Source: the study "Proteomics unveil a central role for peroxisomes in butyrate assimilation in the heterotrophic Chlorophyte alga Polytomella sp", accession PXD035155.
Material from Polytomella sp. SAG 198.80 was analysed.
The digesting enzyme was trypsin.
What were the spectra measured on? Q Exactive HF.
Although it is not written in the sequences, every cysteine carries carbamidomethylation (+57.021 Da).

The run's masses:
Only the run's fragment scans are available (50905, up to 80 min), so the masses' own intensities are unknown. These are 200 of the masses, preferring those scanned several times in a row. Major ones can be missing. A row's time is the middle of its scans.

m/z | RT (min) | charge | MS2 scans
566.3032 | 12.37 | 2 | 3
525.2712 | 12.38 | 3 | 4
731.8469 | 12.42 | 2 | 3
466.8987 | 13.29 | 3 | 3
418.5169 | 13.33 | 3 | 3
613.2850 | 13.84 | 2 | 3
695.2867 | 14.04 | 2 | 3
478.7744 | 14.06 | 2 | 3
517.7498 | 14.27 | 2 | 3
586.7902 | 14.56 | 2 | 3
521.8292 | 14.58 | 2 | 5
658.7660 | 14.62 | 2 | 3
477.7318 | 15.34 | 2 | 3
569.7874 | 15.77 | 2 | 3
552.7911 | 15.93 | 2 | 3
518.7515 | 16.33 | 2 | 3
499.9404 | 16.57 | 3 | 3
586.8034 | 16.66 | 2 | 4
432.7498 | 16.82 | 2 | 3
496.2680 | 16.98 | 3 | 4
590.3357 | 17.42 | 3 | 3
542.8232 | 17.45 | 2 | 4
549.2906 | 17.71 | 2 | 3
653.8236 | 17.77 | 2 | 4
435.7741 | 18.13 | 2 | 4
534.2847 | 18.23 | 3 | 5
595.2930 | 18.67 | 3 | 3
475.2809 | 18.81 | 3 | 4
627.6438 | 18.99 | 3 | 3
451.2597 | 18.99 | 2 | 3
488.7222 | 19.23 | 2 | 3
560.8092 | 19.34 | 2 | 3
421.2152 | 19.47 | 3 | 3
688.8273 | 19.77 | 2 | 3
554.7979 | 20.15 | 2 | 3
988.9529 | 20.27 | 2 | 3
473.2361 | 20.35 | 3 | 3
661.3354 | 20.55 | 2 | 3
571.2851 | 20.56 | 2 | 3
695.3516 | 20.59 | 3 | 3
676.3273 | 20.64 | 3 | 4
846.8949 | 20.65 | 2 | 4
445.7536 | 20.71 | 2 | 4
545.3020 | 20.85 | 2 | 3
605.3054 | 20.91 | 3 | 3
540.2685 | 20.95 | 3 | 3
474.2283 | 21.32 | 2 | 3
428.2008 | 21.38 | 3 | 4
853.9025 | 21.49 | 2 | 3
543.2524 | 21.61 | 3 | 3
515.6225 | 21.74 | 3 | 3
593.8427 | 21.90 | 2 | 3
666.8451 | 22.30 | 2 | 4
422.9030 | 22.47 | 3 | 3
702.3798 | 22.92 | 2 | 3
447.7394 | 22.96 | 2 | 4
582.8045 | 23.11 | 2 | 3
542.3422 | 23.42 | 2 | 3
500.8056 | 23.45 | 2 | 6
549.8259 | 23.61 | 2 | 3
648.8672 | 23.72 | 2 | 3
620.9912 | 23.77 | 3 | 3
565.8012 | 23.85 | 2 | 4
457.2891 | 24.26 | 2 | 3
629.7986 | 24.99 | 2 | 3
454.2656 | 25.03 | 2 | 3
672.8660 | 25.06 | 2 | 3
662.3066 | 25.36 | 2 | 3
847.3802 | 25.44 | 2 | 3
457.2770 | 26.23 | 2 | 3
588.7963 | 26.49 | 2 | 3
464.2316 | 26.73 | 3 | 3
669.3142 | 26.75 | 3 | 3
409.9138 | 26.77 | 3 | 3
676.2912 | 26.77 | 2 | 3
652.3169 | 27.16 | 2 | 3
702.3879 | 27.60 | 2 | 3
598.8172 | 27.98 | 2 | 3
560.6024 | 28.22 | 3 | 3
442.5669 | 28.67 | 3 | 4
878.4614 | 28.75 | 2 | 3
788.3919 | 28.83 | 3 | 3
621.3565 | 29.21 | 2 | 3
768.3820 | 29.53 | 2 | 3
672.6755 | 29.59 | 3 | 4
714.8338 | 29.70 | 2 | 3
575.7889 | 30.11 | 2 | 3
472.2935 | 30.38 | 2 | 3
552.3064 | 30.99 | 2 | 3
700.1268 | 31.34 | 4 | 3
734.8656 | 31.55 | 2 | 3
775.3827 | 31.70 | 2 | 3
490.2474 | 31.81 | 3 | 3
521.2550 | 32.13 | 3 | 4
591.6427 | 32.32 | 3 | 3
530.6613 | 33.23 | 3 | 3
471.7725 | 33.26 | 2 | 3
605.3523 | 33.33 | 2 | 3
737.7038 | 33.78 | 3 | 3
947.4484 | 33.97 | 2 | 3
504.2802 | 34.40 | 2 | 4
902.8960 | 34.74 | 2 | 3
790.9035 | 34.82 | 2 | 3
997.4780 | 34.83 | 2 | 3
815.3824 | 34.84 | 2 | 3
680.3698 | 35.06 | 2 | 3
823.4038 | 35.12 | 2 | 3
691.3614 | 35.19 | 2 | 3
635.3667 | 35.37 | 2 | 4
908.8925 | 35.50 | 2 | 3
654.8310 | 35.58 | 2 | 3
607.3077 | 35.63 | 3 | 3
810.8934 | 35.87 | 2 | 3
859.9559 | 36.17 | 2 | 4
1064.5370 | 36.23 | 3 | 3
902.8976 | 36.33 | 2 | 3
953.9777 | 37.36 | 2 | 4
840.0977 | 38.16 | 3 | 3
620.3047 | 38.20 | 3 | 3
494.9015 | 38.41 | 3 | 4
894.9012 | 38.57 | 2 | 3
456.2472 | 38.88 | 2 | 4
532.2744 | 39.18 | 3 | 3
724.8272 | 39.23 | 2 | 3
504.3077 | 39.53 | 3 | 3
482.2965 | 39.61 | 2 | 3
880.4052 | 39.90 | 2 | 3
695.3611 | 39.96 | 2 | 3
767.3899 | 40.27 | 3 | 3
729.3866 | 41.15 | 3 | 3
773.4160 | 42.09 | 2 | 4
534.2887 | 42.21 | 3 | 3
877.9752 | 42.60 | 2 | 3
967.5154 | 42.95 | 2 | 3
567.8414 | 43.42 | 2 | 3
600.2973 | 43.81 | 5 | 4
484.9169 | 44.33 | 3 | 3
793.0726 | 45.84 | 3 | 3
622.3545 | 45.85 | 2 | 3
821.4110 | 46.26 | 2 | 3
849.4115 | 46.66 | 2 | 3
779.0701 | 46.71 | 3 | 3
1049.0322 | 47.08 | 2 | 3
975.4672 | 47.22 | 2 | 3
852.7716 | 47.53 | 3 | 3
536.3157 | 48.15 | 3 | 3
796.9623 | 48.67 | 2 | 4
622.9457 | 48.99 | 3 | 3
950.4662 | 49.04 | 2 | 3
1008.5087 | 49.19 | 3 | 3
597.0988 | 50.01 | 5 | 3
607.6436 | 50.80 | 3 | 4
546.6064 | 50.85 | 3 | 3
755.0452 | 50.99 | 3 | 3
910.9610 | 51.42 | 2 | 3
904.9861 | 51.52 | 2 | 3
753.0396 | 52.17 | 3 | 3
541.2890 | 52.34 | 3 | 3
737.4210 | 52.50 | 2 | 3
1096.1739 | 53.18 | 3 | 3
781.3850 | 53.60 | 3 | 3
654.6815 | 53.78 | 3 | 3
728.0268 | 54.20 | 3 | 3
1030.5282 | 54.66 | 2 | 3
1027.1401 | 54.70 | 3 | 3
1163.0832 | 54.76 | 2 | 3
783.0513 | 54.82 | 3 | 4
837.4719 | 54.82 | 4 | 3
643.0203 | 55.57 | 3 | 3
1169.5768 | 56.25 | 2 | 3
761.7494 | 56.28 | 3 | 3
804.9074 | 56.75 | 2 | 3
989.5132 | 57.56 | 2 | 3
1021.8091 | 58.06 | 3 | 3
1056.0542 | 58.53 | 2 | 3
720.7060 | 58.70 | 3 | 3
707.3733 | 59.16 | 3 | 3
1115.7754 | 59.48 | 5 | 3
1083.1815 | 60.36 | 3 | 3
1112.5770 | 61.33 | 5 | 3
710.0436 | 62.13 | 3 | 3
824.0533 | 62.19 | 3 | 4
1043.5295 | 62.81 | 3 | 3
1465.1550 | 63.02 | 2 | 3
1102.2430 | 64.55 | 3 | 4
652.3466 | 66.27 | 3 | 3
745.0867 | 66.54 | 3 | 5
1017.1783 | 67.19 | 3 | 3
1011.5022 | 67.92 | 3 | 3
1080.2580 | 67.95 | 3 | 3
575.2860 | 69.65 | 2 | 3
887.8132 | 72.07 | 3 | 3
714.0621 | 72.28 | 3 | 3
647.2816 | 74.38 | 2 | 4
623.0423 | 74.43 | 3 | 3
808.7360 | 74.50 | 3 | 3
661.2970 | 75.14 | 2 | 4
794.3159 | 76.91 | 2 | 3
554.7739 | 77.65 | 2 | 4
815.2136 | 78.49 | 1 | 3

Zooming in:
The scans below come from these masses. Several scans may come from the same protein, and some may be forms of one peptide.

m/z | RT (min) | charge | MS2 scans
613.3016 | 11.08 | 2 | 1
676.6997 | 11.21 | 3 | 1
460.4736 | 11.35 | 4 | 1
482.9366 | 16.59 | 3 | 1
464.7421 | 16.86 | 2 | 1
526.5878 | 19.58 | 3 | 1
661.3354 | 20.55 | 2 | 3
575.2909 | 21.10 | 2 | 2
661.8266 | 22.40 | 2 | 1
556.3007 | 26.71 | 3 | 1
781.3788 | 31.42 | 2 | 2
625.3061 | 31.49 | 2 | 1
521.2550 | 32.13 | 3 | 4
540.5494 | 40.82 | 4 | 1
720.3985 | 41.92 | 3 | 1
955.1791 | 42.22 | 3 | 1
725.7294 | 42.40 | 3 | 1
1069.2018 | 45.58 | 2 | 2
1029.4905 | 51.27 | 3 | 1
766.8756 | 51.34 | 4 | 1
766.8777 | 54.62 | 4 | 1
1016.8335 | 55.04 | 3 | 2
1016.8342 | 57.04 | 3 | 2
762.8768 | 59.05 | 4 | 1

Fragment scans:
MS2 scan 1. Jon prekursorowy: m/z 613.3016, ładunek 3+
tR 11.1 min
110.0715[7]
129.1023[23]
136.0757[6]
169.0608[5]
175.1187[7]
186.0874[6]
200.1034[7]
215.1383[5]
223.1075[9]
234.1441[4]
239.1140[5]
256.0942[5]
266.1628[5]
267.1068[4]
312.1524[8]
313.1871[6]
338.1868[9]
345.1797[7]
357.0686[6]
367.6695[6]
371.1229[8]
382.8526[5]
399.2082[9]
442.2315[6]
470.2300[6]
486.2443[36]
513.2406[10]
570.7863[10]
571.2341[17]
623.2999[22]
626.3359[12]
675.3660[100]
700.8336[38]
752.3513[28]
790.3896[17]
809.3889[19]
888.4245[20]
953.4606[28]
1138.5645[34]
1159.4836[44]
Identified fragments:
234.1441 → y2 +SK
675.3660 → y6
338.1868 → y6^2+
790.3896 → y7 +D
953.4606 → y8 +Y
1138.5645 → y10 +GK
626.3359 → y11^2+ +L
186.0874 → b2 +AN
129.1023 → y1-H2O
345.1797 → y3-H2O
169.0608 → b2-NH3
256.0942 → b3-NH3
371.1229 → b4-NH3
313.1871 → int(AQL)
442.2315 → int(PSKE)
136.0757 → immonium Y
Putative peptide: ANSDAQLGKYDPSKESK - 90%

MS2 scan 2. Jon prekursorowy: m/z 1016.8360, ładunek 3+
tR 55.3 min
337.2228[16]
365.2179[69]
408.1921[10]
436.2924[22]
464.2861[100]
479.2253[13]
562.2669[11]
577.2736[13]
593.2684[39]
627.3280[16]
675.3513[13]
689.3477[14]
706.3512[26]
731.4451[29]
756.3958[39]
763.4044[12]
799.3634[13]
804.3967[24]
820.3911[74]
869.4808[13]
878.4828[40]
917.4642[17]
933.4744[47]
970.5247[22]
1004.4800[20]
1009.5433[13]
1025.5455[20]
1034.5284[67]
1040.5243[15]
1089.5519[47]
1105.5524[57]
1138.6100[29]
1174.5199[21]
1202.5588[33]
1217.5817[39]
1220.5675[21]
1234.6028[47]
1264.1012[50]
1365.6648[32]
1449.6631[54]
Identified fragments:
479.2253 → y4
593.2684 → y5 +N
706.3512 → y6 +L
820.3911 → y7 +N
933.4744 → y8 +L
1034.5284 → y9 +T
1105.5524 → y10 +A
1234.6028 → y11 +E
1365.6648 → y12 +M
365.2179 → b4
464.2861 → b5 +V
731.4451 → b8 +PGI
878.4828 → b9 +M[Oxidation]
1025.5455 → b10 +F
1217.5817 → y11-NH3
337.2228 → a4
436.2924 → a5
408.1921 → int(IM[Oxidation]F)
562.2669 → int(PGIM[Oxidation]F)
675.3513 → int(PGIM[Oxidation]FL)
Putative peptide: VPPAVPGIM[Oxidation]FLSGGQSEMEATLNLNSMNK - 95%

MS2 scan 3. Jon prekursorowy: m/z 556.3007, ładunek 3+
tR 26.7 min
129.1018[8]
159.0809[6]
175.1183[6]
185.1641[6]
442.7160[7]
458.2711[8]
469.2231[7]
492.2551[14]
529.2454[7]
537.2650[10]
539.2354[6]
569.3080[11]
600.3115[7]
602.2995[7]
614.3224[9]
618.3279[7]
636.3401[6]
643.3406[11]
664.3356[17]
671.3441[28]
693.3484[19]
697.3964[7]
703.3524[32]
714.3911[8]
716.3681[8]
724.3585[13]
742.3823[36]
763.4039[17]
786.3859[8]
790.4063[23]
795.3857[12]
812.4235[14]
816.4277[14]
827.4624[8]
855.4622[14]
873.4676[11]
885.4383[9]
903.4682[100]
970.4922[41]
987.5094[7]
Identified fragments:
693.3484 → y6
790.4063 → y7 +P
664.3356 → b6
763.4039 → b7 +V
129.1018 → y1-H2O
Putative peptide: DGLQHLVIPPGQTYK isolated at M+1 - 75%

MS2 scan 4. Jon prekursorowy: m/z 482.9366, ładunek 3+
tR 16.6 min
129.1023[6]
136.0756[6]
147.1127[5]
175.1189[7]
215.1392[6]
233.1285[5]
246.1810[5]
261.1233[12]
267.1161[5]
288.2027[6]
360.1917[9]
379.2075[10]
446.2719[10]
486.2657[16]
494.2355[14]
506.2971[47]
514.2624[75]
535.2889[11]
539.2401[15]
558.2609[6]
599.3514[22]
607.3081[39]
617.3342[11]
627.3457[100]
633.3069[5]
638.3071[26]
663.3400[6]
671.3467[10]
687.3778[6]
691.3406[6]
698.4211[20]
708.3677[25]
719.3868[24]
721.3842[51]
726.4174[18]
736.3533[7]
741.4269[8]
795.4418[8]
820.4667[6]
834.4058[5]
Identified fragments:
147.1127 → y1 +K
246.1810 → y2 +V
506.2971 → y4 +PY
721.3842 → y6 +SQ
514.2624 → b4
627.3457 → b5 +L
726.4174 → b6 +V
129.1023 → y1-H2O
617.3342 → y5-NH3
795.4418 → b7-H2O
486.2657 → a4
599.3514 → a5
698.4211 → a6
233.1285 → int(PY-CO)
261.1233 → int(PY)
360.1917 → int(PYV)
136.0756 → immonium Y
Putative peptide: IRDELVSQPYVK - 99%

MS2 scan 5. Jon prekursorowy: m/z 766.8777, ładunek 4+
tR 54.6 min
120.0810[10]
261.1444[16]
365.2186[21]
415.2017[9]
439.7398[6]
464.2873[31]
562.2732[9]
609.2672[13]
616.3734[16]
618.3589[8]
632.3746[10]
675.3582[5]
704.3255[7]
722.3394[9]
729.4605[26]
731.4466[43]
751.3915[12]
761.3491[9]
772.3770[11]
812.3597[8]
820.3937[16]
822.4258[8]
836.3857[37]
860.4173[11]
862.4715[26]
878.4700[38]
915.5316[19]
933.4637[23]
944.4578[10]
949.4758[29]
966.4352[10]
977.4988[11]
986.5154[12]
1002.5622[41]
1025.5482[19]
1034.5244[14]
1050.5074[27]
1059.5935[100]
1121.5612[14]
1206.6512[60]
Compared with scan 2, this peptide measures about 16.00 Da heavier. Shared peaks include that scan's b4, b5, b8, b9 and b10. Moved by the same mass: that scan's y5 to 609.2672, y6 to 722.3394, y7 to 836.3857, y8 to 949.4758, y9 to 1050.5074.
Identified fragments:
609.2672 → y5
722.3394 → y6 +L
836.3857 → y7 +N
949.4758 → y8 +L
1050.5074 → y9 +T
1121.5612 → y10 +A
365.2186 → b4
464.2873 → b5 +V
618.3589 → b7 +PG
731.4466 → b8 +I
878.4700 → b9 +M[Oxidation]
1025.5482 → b10 +F
415.2017 → int(PGIM[Oxidation])
120.0810 → immonium F
Putative peptide: VPPAVPGIM[Oxidation]FLSGGQSEMEATLNLNSM[Oxidation]NK - 75% / VPPAVPGIMFLSGGQSEM[Oxidation]EATLNLNSM[Oxidation]NK - 15%
Positional isomers that this scan does not fully resolve.

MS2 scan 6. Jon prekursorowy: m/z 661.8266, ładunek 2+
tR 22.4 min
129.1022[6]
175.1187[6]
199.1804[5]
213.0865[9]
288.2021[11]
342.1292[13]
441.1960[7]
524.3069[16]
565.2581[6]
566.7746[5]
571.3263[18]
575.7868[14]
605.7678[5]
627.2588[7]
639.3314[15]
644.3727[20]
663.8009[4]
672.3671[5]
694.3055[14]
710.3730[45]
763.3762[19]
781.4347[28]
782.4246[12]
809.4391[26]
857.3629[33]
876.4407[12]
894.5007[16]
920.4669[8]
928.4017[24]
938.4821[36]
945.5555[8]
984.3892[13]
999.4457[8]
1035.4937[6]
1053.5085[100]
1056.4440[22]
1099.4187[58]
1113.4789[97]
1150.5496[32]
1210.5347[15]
Identified fragments:
524.3069 → y4
639.3314 → y5 +D
710.3730 → y6 +A
809.4391 → y7 +V
938.4821 → y8 +Q[Deamidated]
1053.5085 → y9 +D
1150.5496 → y10 +P
575.7868 → y10^2+
129.1022 → y1-H2O
920.4669 → y8-H2O
1035.4937 → y9-H2O
566.7746 → y10-H2O^2+
342.1292 → int(PDQ[Deamidated])
441.1960 → int(PDQ[Deamidated]V)
627.2588 → int(PDQ[Deamidated]VAD)
Putative peptide: ATPDQ[Deamidated]VADYTLK - 99%

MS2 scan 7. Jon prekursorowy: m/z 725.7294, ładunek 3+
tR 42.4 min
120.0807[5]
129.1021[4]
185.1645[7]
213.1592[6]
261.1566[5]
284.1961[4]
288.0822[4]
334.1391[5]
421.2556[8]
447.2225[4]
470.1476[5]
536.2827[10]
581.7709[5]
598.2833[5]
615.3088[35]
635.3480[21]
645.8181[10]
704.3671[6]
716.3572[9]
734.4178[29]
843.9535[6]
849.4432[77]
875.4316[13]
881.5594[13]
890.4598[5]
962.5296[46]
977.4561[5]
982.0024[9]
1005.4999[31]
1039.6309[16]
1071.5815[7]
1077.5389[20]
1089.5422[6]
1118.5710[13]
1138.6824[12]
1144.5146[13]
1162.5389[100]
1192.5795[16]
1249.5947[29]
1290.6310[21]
Identified fragments:
261.1566 → y2 +NK
615.3088 → y6
716.3572 → y7 +T
1162.5389 → y11
581.7709 → y11^2+
1290.6310 → y12 +K
645.8181 → y12^2+
843.9535 → y16^2+
982.0024 → y18^2+ +FE
213.1592 → b2 +VL
129.1021 → y1-H2O
598.2833 → y6-NH3
1144.5146 → y11-H2O
185.1645 → a2
284.1961 → int(GIL)
334.1391 → int(FEG)
447.2225 → int(LFEG)
120.0807 → immonium F
Putative peptide: VLFEGILLKP[Oxidation]SM[Oxidation]VTPGAENK - 40%

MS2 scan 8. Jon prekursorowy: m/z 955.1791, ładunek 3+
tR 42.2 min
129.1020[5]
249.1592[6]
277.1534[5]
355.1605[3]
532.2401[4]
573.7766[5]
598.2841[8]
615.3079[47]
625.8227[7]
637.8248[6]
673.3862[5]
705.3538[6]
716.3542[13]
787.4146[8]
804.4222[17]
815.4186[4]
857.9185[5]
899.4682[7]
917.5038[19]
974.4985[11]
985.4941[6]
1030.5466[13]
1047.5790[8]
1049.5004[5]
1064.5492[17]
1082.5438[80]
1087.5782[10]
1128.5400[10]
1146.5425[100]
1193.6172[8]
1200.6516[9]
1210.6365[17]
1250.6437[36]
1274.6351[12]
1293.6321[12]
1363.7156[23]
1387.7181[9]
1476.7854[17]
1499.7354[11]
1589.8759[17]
Identified fragments:
615.3079 → y6
716.3542 → y7 +T
815.4186 → y8 +V
1049.5004 → y10 +SM[Oxidation]
1146.5425 → y11 +P
573.7766 → y11^2+
1274.6351 → y12 +K
637.8248 → y12^2+
1387.7181 → y13 +L
1030.5466 → y19^2+
277.1534 → b2 +YL
705.3538 → b6
804.4222 → b7 +V
917.5038 → b8 +L
1193.6172 → b10 +FE
1250.6437 → b11 +G
625.8227 → b11^2+
1363.7156 → b12 +I
1589.8759 → b14 +LL
129.1020 → y1-H2O
598.2841 → y6-NH3
985.4941 → y10-CH4SO
1082.5438 → y11-CH4SO
1128.5400 → y11-H2O
1210.6365 → y12-CH4SO
249.1592 → a2
355.1605 → int(PGAE)
532.2401 → int(PSM[Oxidation]VT)
Putative peptide: YLADNKVLFEGILLKPSM[Oxidation]VTPGAENK - 99%

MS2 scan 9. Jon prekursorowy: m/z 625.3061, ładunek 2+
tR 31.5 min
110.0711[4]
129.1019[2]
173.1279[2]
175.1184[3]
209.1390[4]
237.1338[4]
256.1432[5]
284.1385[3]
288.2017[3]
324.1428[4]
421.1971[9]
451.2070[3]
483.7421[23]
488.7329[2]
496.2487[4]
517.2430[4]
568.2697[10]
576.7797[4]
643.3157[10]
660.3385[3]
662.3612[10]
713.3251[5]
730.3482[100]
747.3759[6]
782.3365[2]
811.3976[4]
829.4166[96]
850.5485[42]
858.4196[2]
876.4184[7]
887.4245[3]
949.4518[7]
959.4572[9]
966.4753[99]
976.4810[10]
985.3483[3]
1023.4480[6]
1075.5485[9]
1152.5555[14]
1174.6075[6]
Identified fragments:
175.1184 → y1 +R
496.2487 → y4 +SYA
643.3157 → y5 +F
730.3482 → y6 +S
829.4166 → y7 +V
966.4753 → y8 +H
483.7421 → y8^2+
1152.5555 → y9 +W
576.7797 → y9^2+
284.1385 → b2 +PW
421.1971 → b3 +H
713.3251 → y6-NH3
949.4518 → y8-NH3
568.2697 → y9-NH3^2+
256.1432 → a2
209.1390 → int(HV-CO)
237.1338 → int(HV)
324.1428 → int(WH)
110.0711 → immonium H
Putative peptide: PWHVSFSYAR - 99%

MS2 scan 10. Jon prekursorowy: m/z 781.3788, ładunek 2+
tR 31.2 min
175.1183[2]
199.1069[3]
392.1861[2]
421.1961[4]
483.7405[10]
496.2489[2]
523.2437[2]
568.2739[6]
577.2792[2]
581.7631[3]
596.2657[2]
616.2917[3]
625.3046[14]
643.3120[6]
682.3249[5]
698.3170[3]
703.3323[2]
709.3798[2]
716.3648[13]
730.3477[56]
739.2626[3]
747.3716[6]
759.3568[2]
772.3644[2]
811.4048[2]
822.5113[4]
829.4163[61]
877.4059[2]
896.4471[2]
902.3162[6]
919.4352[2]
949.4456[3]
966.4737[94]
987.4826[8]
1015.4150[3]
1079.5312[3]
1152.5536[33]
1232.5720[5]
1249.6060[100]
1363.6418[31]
Against scan 9, this peptide measures about 312.15 Da heavier. Recurring here: that scan's y1, y4, y5, y6, y7, y8, y8^2+ and y9.
Identified fragments:
175.1183 → y1 +R
496.2489 → y4 +SYA
643.3120 → y5 +F
730.3477 → y6 +S
829.4163 → y7 +V
966.4737 → y8 +H
483.7405 → y8^2+
1152.5536 → y9 +W
1249.6060 → y10 +P
625.3046 → y10^2+
1363.6418 → y11 +N
682.3249 → y11^2+
199.1069 → b2 +TP
919.4352 → b8
811.4048 → y7-H2O
949.4456 → y8-NH3
1232.5720 → y10-NH3
392.1861 → b4-H2O
772.3644 → prec-H2O^2+
421.1961 → int(PWH)
Putative peptide: TPNPWHVSFSYAR - 99%

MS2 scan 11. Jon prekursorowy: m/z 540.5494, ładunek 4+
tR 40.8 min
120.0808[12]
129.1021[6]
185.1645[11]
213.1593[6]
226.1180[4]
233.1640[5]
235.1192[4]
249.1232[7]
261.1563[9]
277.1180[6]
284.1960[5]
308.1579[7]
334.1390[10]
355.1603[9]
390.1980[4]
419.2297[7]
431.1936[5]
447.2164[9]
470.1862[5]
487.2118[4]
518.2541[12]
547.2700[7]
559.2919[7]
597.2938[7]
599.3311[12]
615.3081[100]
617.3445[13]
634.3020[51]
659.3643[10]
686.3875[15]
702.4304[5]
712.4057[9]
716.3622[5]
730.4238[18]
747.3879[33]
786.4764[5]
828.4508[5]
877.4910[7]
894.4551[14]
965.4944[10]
Relative to scan 8, the neutral mass is about 704.35 Da lighter. Shared peaks include that scan's y6 and y7. Moved by the same mass: that scan's b8 to 213.1593 (b2 here), b12 to 659.3643 (b6 here).
Identified fragments:
261.1563 → y2 +NK
390.1980 → y3 +E
518.2541 → y5 +GA
615.3081 → y6 +P
308.1579 → y6^2+
716.3622 → y7 +T
213.1593 → b2 +VL
659.3643 → b6
129.1021 → y1-H2O
597.2938 → y6-H2O
965.4944 → y18-NH3^2+
185.1645 → a2
226.1180 → int(PGA)
249.1232 → int(FE-CO)
277.1180 → int(FE)
284.1960 → int(GIL)
334.1390 → int(FEG)
355.1603 → int(PGAE)
431.1936 → int(PSM[Oxidation]V)
120.0808 → immonium F
Putative peptide: VLFEGILLKPSM[Oxidation]VTPGAENK - 90%

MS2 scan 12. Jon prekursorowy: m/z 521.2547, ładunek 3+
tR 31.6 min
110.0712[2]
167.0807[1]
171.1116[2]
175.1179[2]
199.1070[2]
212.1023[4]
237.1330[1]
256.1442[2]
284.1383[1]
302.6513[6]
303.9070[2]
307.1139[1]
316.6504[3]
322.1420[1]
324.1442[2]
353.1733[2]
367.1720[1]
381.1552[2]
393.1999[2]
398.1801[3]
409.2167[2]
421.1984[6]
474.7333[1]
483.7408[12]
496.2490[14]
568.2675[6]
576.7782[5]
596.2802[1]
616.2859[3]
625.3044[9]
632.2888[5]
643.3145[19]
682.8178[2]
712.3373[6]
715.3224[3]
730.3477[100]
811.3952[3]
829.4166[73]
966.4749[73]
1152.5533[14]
The same neutral mass as scan 10, in a different charge state and at about the same time. Shared peaks include scan 10's y4, y5, y6, y7, y8, y8^2+, y9 and y10^2+.
Identified fragments:
175.1179 → y1 +R
409.2167 → y3 +YA
496.2490 → y4 +S
643.3145 → y5 +F
730.3477 → y6 +S
829.4166 → y7 +V
966.4749 → y8 +H
483.7408 → y8^2+
1152.5533 → y9 +W
576.7782 → y9^2+
625.3044 → y10^2+ +P
199.1070 → b2 +TP
596.2802 → b5 +NPW
367.1720 → b6^2+ +H
712.3373 → y6-H2O
474.7333 → y8-H2O^2+
715.3224 → b6-H2O
568.2675 → b10-H2O^2+
171.1116 → a2
212.1023 → int(PN)
237.1330 → int(HV)
256.1442 → int(PW-CO)
284.1383 → int(PW)
324.1442 → int(WH)
398.1801 → int(NPW)
421.1984 → int(PWH)
632.2888 → int(PNPWH)
110.0712 → immonium H
Putative peptide: TPNPWHVSFSYAR - 99%

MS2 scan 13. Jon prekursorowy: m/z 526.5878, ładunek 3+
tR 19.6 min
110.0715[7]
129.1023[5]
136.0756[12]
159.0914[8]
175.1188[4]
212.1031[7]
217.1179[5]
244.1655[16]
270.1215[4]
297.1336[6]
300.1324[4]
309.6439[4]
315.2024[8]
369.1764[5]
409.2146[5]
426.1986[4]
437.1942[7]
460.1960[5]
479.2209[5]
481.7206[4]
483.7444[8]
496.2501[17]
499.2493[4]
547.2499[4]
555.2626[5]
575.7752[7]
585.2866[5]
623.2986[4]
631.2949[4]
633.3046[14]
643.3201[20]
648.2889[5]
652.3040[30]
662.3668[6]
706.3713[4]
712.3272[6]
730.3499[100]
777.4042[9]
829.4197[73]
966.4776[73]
Compared with scan 10, this peptide measures about 16.00 Da heavier. Shared peaks include that scan's y1, y4, y5, y6, y7, y8 and y8^2+. Moved by the same mass, divided by the ion's charge: that scan's y10^2+ to 633.3046.
Identified fragments:
175.1188 → y1 +R
409.2146 → y3 +YA
496.2501 → y4 +S
643.3201 → y5 +F
730.3499 → y6 +S
829.4197 → y7 +V
966.4776 → y8 +H
483.7444 → y8^2+
633.3046 → y10^2+ +PW[Oxidation]
479.2209 → y4-NH3
575.7752 → y9-H2O^2+
212.1031 → int(PN)
300.1324 → int(PW[Oxidation])
437.1942 → int(PW[Oxidation]H)
648.2889 → int(PNPW[Oxidation]H)
110.0715 → immonium H
136.0756 → immonium Y
159.0914 → immonium W
Putative peptide: TPNPW[Oxidation]HVSFSYAR - 65% / TPNP[Oxidation]WHVSFSYAR - 10%
Positional isomers that this scan does not fully resolve.

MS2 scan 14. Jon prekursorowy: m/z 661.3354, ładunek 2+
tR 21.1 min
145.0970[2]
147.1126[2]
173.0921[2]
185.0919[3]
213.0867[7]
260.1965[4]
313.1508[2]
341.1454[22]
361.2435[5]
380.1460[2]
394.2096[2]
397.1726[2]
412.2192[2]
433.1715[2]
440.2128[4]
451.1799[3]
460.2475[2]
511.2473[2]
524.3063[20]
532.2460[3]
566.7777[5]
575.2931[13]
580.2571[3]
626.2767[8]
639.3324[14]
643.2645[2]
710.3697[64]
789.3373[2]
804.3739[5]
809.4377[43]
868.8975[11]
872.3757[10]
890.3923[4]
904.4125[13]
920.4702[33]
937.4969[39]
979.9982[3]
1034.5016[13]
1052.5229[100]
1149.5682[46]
Relative to scan 6, the neutral mass is about 0.98 Da lighter. The peaks in common include that scan's y4, y5, y6 and y7. Shifted by that mass, divided by the ion's charge: that scan's y8 to 937.4969, y9 to 1052.5229, y10 to 1149.5682, y10^2+ to 575.2931.
Identified fragments:
147.1126 → y1 +K
260.1965 → y2 +L
361.2435 → y3 +T
524.3063 → y4 +Y
639.3324 → y5 +D
710.3697 → y6 +A
809.4377 → y7 +V
937.4969 → y8 +Q
1052.5229 → y9 +D
1149.5682 → y10 +P
575.2931 → y10^2+
173.0921 → b2 +AT
920.4702 → y8-NH3
460.2475 → y8-H2O^2+
566.7777 → y10-NH3^2+
145.0970 → a2
185.0919 → int(PD-CO)
213.0867 → int(PD)
341.1454 → int(PDQ)
380.1460 → int(DYT)
440.2128 → int(PDQV)
451.1799 → int(ADYT)
511.2473 → int(PDQVA)
626.2767 → int(PDQVAD)
Putative peptide: ATPDQVADYTLK - 99%

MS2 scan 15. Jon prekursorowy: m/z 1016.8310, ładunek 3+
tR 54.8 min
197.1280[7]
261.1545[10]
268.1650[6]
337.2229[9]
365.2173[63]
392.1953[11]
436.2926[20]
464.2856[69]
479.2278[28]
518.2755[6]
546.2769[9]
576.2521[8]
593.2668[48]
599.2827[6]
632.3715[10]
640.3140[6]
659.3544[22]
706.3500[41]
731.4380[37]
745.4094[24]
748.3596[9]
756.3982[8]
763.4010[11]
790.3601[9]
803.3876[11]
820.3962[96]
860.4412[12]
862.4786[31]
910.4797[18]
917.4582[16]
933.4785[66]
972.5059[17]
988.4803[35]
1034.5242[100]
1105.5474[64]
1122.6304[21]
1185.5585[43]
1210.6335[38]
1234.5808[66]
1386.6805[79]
The same precursor as scan 2. A modification may sit on another residue here, which would move the fragments between the two sites. Shared peaks include scan 2's b8, y4, y5, y6, y7, y8, y9 and y10.
Identified fragments:
261.1545 → y2 +NK
392.1953 → y3 +M
479.2278 → y4 +S
593.2668 → y5 +N
706.3500 → y6 +L
820.3962 → y7 +N
933.4785 → y8 +L
1034.5242 → y9 +T
1105.5474 → y10 +A
197.1280 → b2 +VP
365.2173 → b4 +PA
464.2856 → b5 +V
731.4380 → b8 +PGI
862.4786 → b9 +M
1122.6304 → b11 +FL
790.3601 → y14-H2O^2+
337.2229 → a4
436.2926 → a5
268.1650 → int(PAV)
659.3544 → int(PGIMFL)
Putative peptide: VPPAVPGIMFLSGGQSEM[Oxidation]EATLNLNSMNK - 99%

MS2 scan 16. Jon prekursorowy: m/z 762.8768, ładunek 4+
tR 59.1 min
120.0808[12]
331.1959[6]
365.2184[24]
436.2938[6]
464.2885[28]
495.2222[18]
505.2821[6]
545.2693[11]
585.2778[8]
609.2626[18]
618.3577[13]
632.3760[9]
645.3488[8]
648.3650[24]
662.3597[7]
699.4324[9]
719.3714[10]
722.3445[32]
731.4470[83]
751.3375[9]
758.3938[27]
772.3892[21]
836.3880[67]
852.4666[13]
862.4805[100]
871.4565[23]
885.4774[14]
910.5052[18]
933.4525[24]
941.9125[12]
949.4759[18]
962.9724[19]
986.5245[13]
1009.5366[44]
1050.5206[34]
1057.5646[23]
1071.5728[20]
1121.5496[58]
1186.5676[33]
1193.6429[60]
Same neutral mass as scan 15, at another charge, but 4 min later. A modification may sit on another residue here, which would move the fragments between the two sites. The peaks in common include scan 15's b4, b5, b8 and b9.
Identified fragments:
495.2222 → y4
609.2626 → y5 +N
722.3445 → y6 +L
836.3880 → y7 +N
949.4759 → y8 +L
1050.5206 → y9 +T
1121.5496 → y10 +A
365.2184 → b4
464.2885 → b5 +V
618.3577 → b7 +PG
731.4470 → b8 +I
862.4805 → b9 +M
1009.5366 → b10 +F
772.3892 → y7-CH4SO
885.4774 → y8-CH4SO
986.5245 → y9-CH4SO
1057.5646 → y10-CH4SO
505.2821 → int(IMFL)
120.0808 → immonium F
Putative peptide: VPPAVPGIMFLSGGQSEMEATLNLNSM[Oxidation]NK - 90%

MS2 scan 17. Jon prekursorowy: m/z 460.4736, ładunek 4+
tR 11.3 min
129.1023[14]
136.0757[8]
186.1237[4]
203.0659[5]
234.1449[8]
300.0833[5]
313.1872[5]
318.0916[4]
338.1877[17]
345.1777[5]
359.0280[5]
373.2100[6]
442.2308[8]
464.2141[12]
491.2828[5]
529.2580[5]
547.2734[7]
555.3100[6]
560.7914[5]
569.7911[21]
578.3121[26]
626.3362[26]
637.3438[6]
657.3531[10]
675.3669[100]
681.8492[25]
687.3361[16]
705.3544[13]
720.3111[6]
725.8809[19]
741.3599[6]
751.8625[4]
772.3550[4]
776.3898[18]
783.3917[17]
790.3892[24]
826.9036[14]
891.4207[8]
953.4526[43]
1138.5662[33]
Relative to scan 1, this peptide measures about 0.98 Da heavier. Shared peaks include scan 1's y2, y6, y6^2+, y7, y8, y10 and y11^2+.
Identified fragments:
234.1449 → y2 +SK
491.2828 → y4 +KE
578.3121 → y5 +S
675.3669 → y6 +P
338.1877 → y6^2+
790.3892 → y7 +D
953.4526 → y8 +Y
1138.5662 → y10 +GK
569.7911 → y10^2+
626.3362 → y11^2+ +L
725.8809 → y13^2+ +AQ
783.3917 → y14^2+ +D
826.9036 → y15^2+ +S
129.1023 → y1-H2O
345.1777 → y3-H2O
657.3531 → y6-H2O
560.7914 → y10-H2O^2+
681.8492 → y12-NH3^2+
186.1237 → int(GK)
203.0659 → int(N[Deamidated]S)
300.0833 → int(N[Deamidated]SD-H2O)
313.1872 → int(AQL)
318.0916 → int(N[Deamidated]SD)
442.2308 → int(PSKE)
464.2141 → int(GKYD)
529.2580 → int(PSKES)
136.0757 → immonium Y
Putative peptide: AN[Deamidated]SDAQLGKYDPSKESK - 85%

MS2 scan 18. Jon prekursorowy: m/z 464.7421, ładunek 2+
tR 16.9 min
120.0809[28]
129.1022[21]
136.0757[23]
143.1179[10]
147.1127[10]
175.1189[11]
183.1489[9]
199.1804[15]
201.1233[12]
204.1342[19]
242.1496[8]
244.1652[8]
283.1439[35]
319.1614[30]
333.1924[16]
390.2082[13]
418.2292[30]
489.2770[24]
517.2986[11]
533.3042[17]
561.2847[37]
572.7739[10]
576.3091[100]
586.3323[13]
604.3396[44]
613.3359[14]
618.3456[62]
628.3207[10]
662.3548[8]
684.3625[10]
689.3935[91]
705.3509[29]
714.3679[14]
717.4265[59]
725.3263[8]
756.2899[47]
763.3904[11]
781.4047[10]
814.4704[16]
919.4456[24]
Identified fragments: nothing assigned
Putative peptide: unknown

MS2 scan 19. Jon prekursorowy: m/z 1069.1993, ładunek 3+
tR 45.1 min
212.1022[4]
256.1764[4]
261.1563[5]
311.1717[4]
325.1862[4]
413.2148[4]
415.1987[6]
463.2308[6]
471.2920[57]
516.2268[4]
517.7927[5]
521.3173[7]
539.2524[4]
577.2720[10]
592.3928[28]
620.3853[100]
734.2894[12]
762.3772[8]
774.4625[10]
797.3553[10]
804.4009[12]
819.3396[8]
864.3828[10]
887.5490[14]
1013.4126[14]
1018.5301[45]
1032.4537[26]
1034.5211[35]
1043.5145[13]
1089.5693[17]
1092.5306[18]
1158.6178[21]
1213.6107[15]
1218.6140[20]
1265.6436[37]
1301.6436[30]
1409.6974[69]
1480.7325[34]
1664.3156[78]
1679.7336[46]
Identified fragments:
261.1563 → y2 +NK
1034.5211 → y9
256.1764 → b2 +RV
521.3173 → b5 +PPA
620.3853 → b6 +V
774.4625 → b8 +PG
887.5490 → b9 +I
517.7927 → b10^2+ +M[Oxidation]
592.3928 → a6
325.1862 → int(AVPG)
415.1987 → int(PGIM[Oxidation])
Putative peptide: RVPPAVPGIM[Oxidation]FLSGGQSEMEATLNLNSMNK isolated at M+1 - 80% / RVPPAVPGIMFLSGGQSEM[Oxidation]EATLNLNSMNK isolated at M+1 - 10%
Positional isomers that this scan does not fully resolve.

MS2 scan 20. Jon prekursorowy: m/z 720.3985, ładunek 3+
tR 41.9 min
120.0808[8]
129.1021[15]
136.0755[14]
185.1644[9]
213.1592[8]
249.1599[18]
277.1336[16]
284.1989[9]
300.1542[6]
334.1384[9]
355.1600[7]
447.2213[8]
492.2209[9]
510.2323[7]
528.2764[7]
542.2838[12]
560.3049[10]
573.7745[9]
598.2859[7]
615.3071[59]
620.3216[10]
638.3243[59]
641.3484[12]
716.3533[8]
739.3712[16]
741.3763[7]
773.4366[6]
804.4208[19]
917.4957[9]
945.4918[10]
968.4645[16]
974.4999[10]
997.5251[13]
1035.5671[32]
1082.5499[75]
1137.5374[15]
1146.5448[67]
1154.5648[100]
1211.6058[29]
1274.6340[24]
Same neutral mass as scan 11, at another charge. Recurring here: scan 11's b2, y6 and y7.
Identified fragments:
615.3071 → y6
716.3533 → y7 +T
1146.5448 → y11
573.7745 → y11^2+
1274.6340 → y12 +K
213.1592 → b2 +VL
129.1021 → y1-H2O
598.2859 → y6-NH3
1082.5499 → y11-CH4SO
528.2764 → b5-H2O
185.1644 → a2
300.1542 → int(EGI)
334.1384 → int(FEG)
355.1600 → int(PGAE)
447.2213 → int(LFEG)
120.0808 → immonium F
Putative peptide: VLFEGILLKPSM[Oxidation]VTPGAENK - 90%

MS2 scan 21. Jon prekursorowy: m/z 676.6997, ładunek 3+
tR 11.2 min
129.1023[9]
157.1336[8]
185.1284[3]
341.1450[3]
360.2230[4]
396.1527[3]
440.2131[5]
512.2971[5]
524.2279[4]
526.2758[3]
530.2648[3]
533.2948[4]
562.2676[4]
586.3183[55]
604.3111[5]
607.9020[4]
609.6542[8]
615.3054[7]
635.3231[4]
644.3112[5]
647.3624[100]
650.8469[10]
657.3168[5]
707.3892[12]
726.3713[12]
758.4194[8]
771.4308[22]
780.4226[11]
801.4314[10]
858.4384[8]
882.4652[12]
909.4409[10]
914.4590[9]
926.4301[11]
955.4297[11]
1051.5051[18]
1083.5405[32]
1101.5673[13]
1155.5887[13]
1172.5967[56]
Identified fragments:
360.2230 → y3 +NVK
586.3183 → y5 +PE
771.4308 → y7 +GK
1101.5673 → y9 +W[Oxidation]Q
1172.5967 → y10 +A
650.8469 → y11^2+ +K
707.3892 → y12^2+ +L
801.4314 → y14^2+ +ST
858.4384 → y15^2+ +N
185.1284 → b2 +AL
615.3054 → b6
129.1023 → y1-H2O
882.4652 → y8-NH3
1083.5405 → y9-H2O
1155.5887 → y10-NH3
157.1336 → a2
341.1450 → int(PEN)
440.2131 → int(PENV)
530.2648 → int(KAW[Oxidation]Q)
Putative peptide: ALQNSTLKAW[Oxidation]QGKPENVK - 75%

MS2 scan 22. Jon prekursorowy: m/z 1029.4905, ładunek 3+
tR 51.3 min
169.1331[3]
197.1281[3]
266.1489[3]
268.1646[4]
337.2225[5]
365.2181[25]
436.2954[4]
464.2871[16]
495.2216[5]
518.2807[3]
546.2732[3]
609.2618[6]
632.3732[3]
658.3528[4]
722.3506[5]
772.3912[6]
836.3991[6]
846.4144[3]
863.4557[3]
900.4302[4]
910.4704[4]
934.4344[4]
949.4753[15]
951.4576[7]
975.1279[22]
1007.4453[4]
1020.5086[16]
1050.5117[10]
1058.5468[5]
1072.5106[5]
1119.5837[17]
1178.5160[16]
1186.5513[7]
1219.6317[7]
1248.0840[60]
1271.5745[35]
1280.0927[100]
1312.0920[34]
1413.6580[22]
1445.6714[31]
Identified fragments:
495.2216 → y4
609.2618 → y5 +N
722.3506 → y6 +L
836.3991 → y7 +N
949.4753 → y8 +L
1050.5117 → y9 +T
1178.5160 → y21^2+
1312.0920 → y24^2+ +PGI
1445.6714 → y27^2+ +PAV
197.1281 → b2 +VP
365.2181 → b4 +PA
464.2871 → b5 +V
658.3528 → y6-CH4SO
772.3912 → y7-CH4SO
1280.0927 → y24-CH4SO^2+
1413.6580 → y27-CH4SO^2+
169.1331 → a2
337.2225 → a4
266.1489 → int(PPA)
268.1646 → int(PAV)
546.2732 → int(PGIMF)
Putative peptide: VPPAVPGIMFLSGGQSEMEATLNLNSM[Oxidation]NK, carrying a potassium ion in place of a proton (+37.956 Da) at an undetermined site - 40%

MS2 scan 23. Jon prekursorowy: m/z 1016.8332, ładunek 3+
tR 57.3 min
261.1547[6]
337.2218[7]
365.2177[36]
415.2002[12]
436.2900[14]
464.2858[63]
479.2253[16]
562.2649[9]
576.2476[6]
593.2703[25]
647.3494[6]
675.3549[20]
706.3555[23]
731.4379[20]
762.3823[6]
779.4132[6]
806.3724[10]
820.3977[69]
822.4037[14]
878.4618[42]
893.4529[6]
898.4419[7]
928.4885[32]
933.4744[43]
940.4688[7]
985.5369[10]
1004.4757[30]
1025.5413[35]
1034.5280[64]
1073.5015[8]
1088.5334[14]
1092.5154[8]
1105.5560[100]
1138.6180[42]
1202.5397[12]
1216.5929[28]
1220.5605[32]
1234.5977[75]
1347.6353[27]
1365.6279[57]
Same neutral mass as scan 16, at another charge, but 2 min earlier. A modification may sit on another residue here, which would move the fragments between the two sites. Shared peaks include that scan's b4, b5 and b8.
Identified fragments:
261.1547 → y2 +NK
479.2253 → y4 +SM
593.2703 → y5 +N
706.3555 → y6 +L
820.3977 → y7 +N
933.4744 → y8 +L
1034.5280 → y9 +T
1105.5560 → y10 +A
1234.5977 → y11 +E
1365.6279 → y12 +M
365.2177 → b4
464.2858 → b5 +V
731.4379 → b8 +PGI
878.4618 → b9 +M[Oxidation]
1025.5413 → b10 +F
1138.6180 → b11 +L
576.2476 → y5-NH3
1088.5334 → y10-NH3
1216.5929 → y11-H2O
1347.6353 → y12-H2O
337.2218 → a4
436.2900 → a5
415.2002 → int(PGIM[Oxidation])
562.2649 → int(PGIM[Oxidation]F)
Putative peptide: VPPAVPGIM[Oxidation]FLSGGQSEMEATLNLNSMNK - 98%

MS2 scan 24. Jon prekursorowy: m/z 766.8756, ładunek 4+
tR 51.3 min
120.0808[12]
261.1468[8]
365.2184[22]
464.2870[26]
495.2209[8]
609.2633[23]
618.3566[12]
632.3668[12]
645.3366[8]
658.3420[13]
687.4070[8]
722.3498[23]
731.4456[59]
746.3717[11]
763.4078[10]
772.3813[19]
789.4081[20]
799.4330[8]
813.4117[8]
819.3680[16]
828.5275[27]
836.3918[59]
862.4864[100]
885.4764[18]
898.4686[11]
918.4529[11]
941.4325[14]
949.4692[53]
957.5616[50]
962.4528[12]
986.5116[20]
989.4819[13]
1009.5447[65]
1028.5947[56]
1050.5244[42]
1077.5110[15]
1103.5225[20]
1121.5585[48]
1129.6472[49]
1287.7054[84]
Compared with scan 2, this peptide measures about 15.99 Da heavier. Shared peaks include that scan's b4, b5 and b8. Moved by the same mass: scan 2's y4 to 495.2209, y5 to 609.2633, y6 to 722.3498, y7 to 836.3918, y8 to 949.4692.
Identified fragments:
495.2209 → y4
609.2633 → y5 +N
722.3498 → y6 +L
836.3918 → y7 +N
949.4692 → y8 +L
1050.5244 → y9 +T
1121.5585 → y10 +A
365.2184 → b4
464.2870 → b5 +V
618.3566 → b7 +PG
731.4456 → b8 +I
862.4864 → b9 +M
1009.5447 → b10 +F
819.3680 → y7-NH3
885.4764 → y8-CH4SO
120.0808 → immonium F
Putative peptide: VPPAVPGIMFLSGGQSEM[Oxidation]EATLNLNSM[Oxidation]NK - 85%

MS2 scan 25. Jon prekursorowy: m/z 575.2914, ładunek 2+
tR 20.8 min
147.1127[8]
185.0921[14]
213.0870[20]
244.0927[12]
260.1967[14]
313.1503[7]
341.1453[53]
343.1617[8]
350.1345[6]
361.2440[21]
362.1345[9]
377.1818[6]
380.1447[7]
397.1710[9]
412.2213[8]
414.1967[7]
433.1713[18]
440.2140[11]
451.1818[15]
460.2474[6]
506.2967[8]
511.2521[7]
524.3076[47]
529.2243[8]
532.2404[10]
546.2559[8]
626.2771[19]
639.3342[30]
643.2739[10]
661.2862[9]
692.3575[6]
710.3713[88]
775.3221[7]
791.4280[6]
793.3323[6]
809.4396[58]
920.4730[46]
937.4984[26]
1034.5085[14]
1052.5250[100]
Compared with scan 14, this peptide measures about 172.09 Da lighter. Shared peaks include scan 14's y2, y3, y4, y5, y6, y7, y8 and y9.
Identified fragments:
147.1127 → y1 +K
260.1967 → y2 +L
361.2440 → y3 +T
524.3076 → y4 +Y
639.3342 → y5 +D
710.3713 → y6 +A
809.4396 → y7 +V
937.4984 → y8 +Q
1052.5250 → y9 +D
213.0870 → b2 +PD
341.1453 → b3 +Q
440.2140 → b4 +V
511.2521 → b5 +A
626.2771 → b6 +D
506.2967 → y4-H2O
692.3575 → y6-H2O
791.4280 → y7-H2O
920.4730 → y8-NH3
460.2474 → y8-H2O^2+
1034.5085 → y9-H2O
185.0921 → a2
313.1503 → a3
412.2213 → a4
244.0927 → int(DQ)
343.1617 → int(DQV)
350.1345 → int(ADY)
362.1345 → int(DYT-H2O)
380.1447 → int(DYT)
414.1967 → int(DQVA)
451.1818 → int(ADYT)
Putative peptide: PDQVADYTLK - 99%

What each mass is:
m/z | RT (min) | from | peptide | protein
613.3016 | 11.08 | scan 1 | ANSDAQLGKYDPSKESK | Fructose-bisphosphate aldolase (A0A7S0USX9)
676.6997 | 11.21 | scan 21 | ALQNSTLKAW[Oxidation]QGKPENVK (uncertain) | Fructose-bisphosphate aldolase (A0A7S0USX9), if the peptide is right
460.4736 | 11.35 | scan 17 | AN[Deamidated]SDAQLGKYDPSKESK | Fructose-bisphosphate aldolase (A0A7S0USX9)
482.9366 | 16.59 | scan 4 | IRDELVSQPYVK | 3-phosphoshikimate 1-carboxyvinyltransferase (A0A7S0YHR7)
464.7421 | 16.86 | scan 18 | no label | -
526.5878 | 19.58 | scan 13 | TPNPW[Oxidation]HVSFSYAR (uncertain) | Fructose-bisphosphate aldolase (A0A7S0USX9), if the peptide is right
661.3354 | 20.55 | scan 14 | ATPDQVADYTLK | Fructose-bisphosphate aldolase (A0A7S0USX9)
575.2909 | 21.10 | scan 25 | PDQVADYTLK | Fructose-bisphosphate aldolase (A0A7S0USX9)
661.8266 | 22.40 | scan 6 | ATPDQ[Deamidated]VADYTLK | Fructose-bisphosphate aldolase (A0A7S0USX9)
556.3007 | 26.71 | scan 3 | DGLQHLVIPPGQTYK isolated at M+1 (uncertain) | 3-phosphoshikimate 1-carboxyvinyltransferase (A0A7S0YHR7), if the peptide is right
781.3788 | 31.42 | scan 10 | TPNPWHVSFSYAR | Fructose-bisphosphate aldolase (A0A7S0USX9)
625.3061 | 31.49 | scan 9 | PWHVSFSYAR | Fructose-bisphosphate aldolase (A0A7S0USX9)
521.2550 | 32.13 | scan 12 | TPNPWHVSFSYAR | Fructose-bisphosphate aldolase (A0A7S0USX9)
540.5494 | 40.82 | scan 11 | VLFEGILLKPSM[Oxidation]VTPGAENK | Fructose-bisphosphate aldolase (A0A7S0USX9)
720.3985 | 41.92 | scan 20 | VLFEGILLKPSM[Oxidation]VTPGAENK | Fructose-bisphosphate aldolase (A0A7S0USX9)
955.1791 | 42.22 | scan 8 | YLADNKVLFEGILLKPSM[Oxidation]VTPGAENK | Fructose-bisphosphate aldolase (A0A7S0USX9)
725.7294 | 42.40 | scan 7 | VLFEGILLKP[Oxidation]SM[Oxidation]VTPGAENK (only a guess) | Fructose-bisphosphate aldolase (A0A7S0USX9), if the peptide is right
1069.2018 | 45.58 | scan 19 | RVPPAVPGIM[Oxidation]FLSGGQSEMEATLNLNSMNK isolated at M+1 (site uncertain) | Fructose-bisphosphate aldolase (A0A7S0USX9)
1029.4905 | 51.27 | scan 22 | VPPAVPGIMFLSGGQSEMEATLNLNSM[Oxidation]NK + a potassium ion in place of a proton (+37.956 Da) (site open) (only a guess) | Fructose-bisphosphate aldolase (A0A7S0USX9), if the peptide is right
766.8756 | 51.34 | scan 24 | VPPAVPGIMFLSGGQSEM[Oxidation]EATLNLNSM[Oxidation]NK | Fructose-bisphosphate aldolase (A0A7S0USX9)
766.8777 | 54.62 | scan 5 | VPPAVPGIM[Oxidation]FLSGGQSEMEATLNLNSM[Oxidation]NK (site uncertain) | Fructose-bisphosphate aldolase (A0A7S0USX9)
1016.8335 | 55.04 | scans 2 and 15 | VPPAVPGIMFLSGGQSEM[Oxidation]EATLNLNSMNK | Fructose-bisphosphate aldolase (A0A7S0USX9)
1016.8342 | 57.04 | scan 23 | VPPAVPGIM[Oxidation]FLSGGQSEMEATLNLNSMNK | Fructose-bisphosphate aldolase (A0A7S0USX9)
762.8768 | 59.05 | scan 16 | VPPAVPGIMFLSGGQSEMEATLNLNSM[Oxidation]NK | Fructose-bisphosphate aldolase (A0A7S0USX9)

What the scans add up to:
- Scans 1, 2, 5, 6, 8, 9, 10, 11, 12, 14, 15, 16, 17, 19, 20, 23, 24 and 25: 9 peptides of Fructose-bisphosphate aldolase (PPAR00522_LOCUS4779, A0A7S0USX9, Polytomella parva). These scans cover residues 75-100, 103-114, 119-161 and 191-207 of its 220 residues. Scans 7, 13, 21 and 22 may belong here too.